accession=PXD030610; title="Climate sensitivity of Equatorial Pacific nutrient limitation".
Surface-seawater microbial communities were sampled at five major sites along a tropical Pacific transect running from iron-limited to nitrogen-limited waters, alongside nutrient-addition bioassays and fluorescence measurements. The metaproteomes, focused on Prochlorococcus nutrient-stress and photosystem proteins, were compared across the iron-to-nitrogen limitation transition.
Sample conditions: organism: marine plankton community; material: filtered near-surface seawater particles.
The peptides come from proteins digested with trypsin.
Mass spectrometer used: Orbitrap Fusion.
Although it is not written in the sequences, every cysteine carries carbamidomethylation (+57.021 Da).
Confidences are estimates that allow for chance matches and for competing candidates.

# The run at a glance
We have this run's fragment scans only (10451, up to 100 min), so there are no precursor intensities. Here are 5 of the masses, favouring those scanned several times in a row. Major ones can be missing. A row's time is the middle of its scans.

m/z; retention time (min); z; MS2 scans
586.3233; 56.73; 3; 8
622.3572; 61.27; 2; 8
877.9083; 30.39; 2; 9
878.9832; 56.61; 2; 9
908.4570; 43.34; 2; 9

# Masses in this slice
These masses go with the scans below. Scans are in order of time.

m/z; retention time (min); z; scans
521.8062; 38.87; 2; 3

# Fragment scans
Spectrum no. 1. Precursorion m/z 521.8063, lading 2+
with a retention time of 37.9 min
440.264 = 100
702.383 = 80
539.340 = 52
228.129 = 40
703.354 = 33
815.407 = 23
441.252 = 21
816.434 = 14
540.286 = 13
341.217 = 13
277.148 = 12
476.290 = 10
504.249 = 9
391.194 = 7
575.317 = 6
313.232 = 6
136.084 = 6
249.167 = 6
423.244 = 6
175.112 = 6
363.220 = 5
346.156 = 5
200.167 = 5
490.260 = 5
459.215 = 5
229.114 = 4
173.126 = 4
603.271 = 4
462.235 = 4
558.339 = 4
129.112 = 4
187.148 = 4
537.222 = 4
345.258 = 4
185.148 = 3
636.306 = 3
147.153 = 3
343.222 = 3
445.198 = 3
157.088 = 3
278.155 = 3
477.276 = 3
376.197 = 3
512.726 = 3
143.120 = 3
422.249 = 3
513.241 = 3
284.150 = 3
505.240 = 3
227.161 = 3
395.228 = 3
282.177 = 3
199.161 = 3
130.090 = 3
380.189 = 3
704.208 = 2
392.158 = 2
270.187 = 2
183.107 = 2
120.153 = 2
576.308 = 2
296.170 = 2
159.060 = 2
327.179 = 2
Candidates, best first:
* GGLLYVPPAR (0.99)
Fragment ions: y_1 175.112 | y_3 343.222 | y_4 440.264 | y_5 539.340 | y_6 702.383 | b_3 228.129 | b_4 341.217 | y_4-H2O 422.249 | y_4-NH3 423.244 | imm(R) 129.112

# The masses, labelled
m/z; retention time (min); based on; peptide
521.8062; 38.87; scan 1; GGLLYVPPAR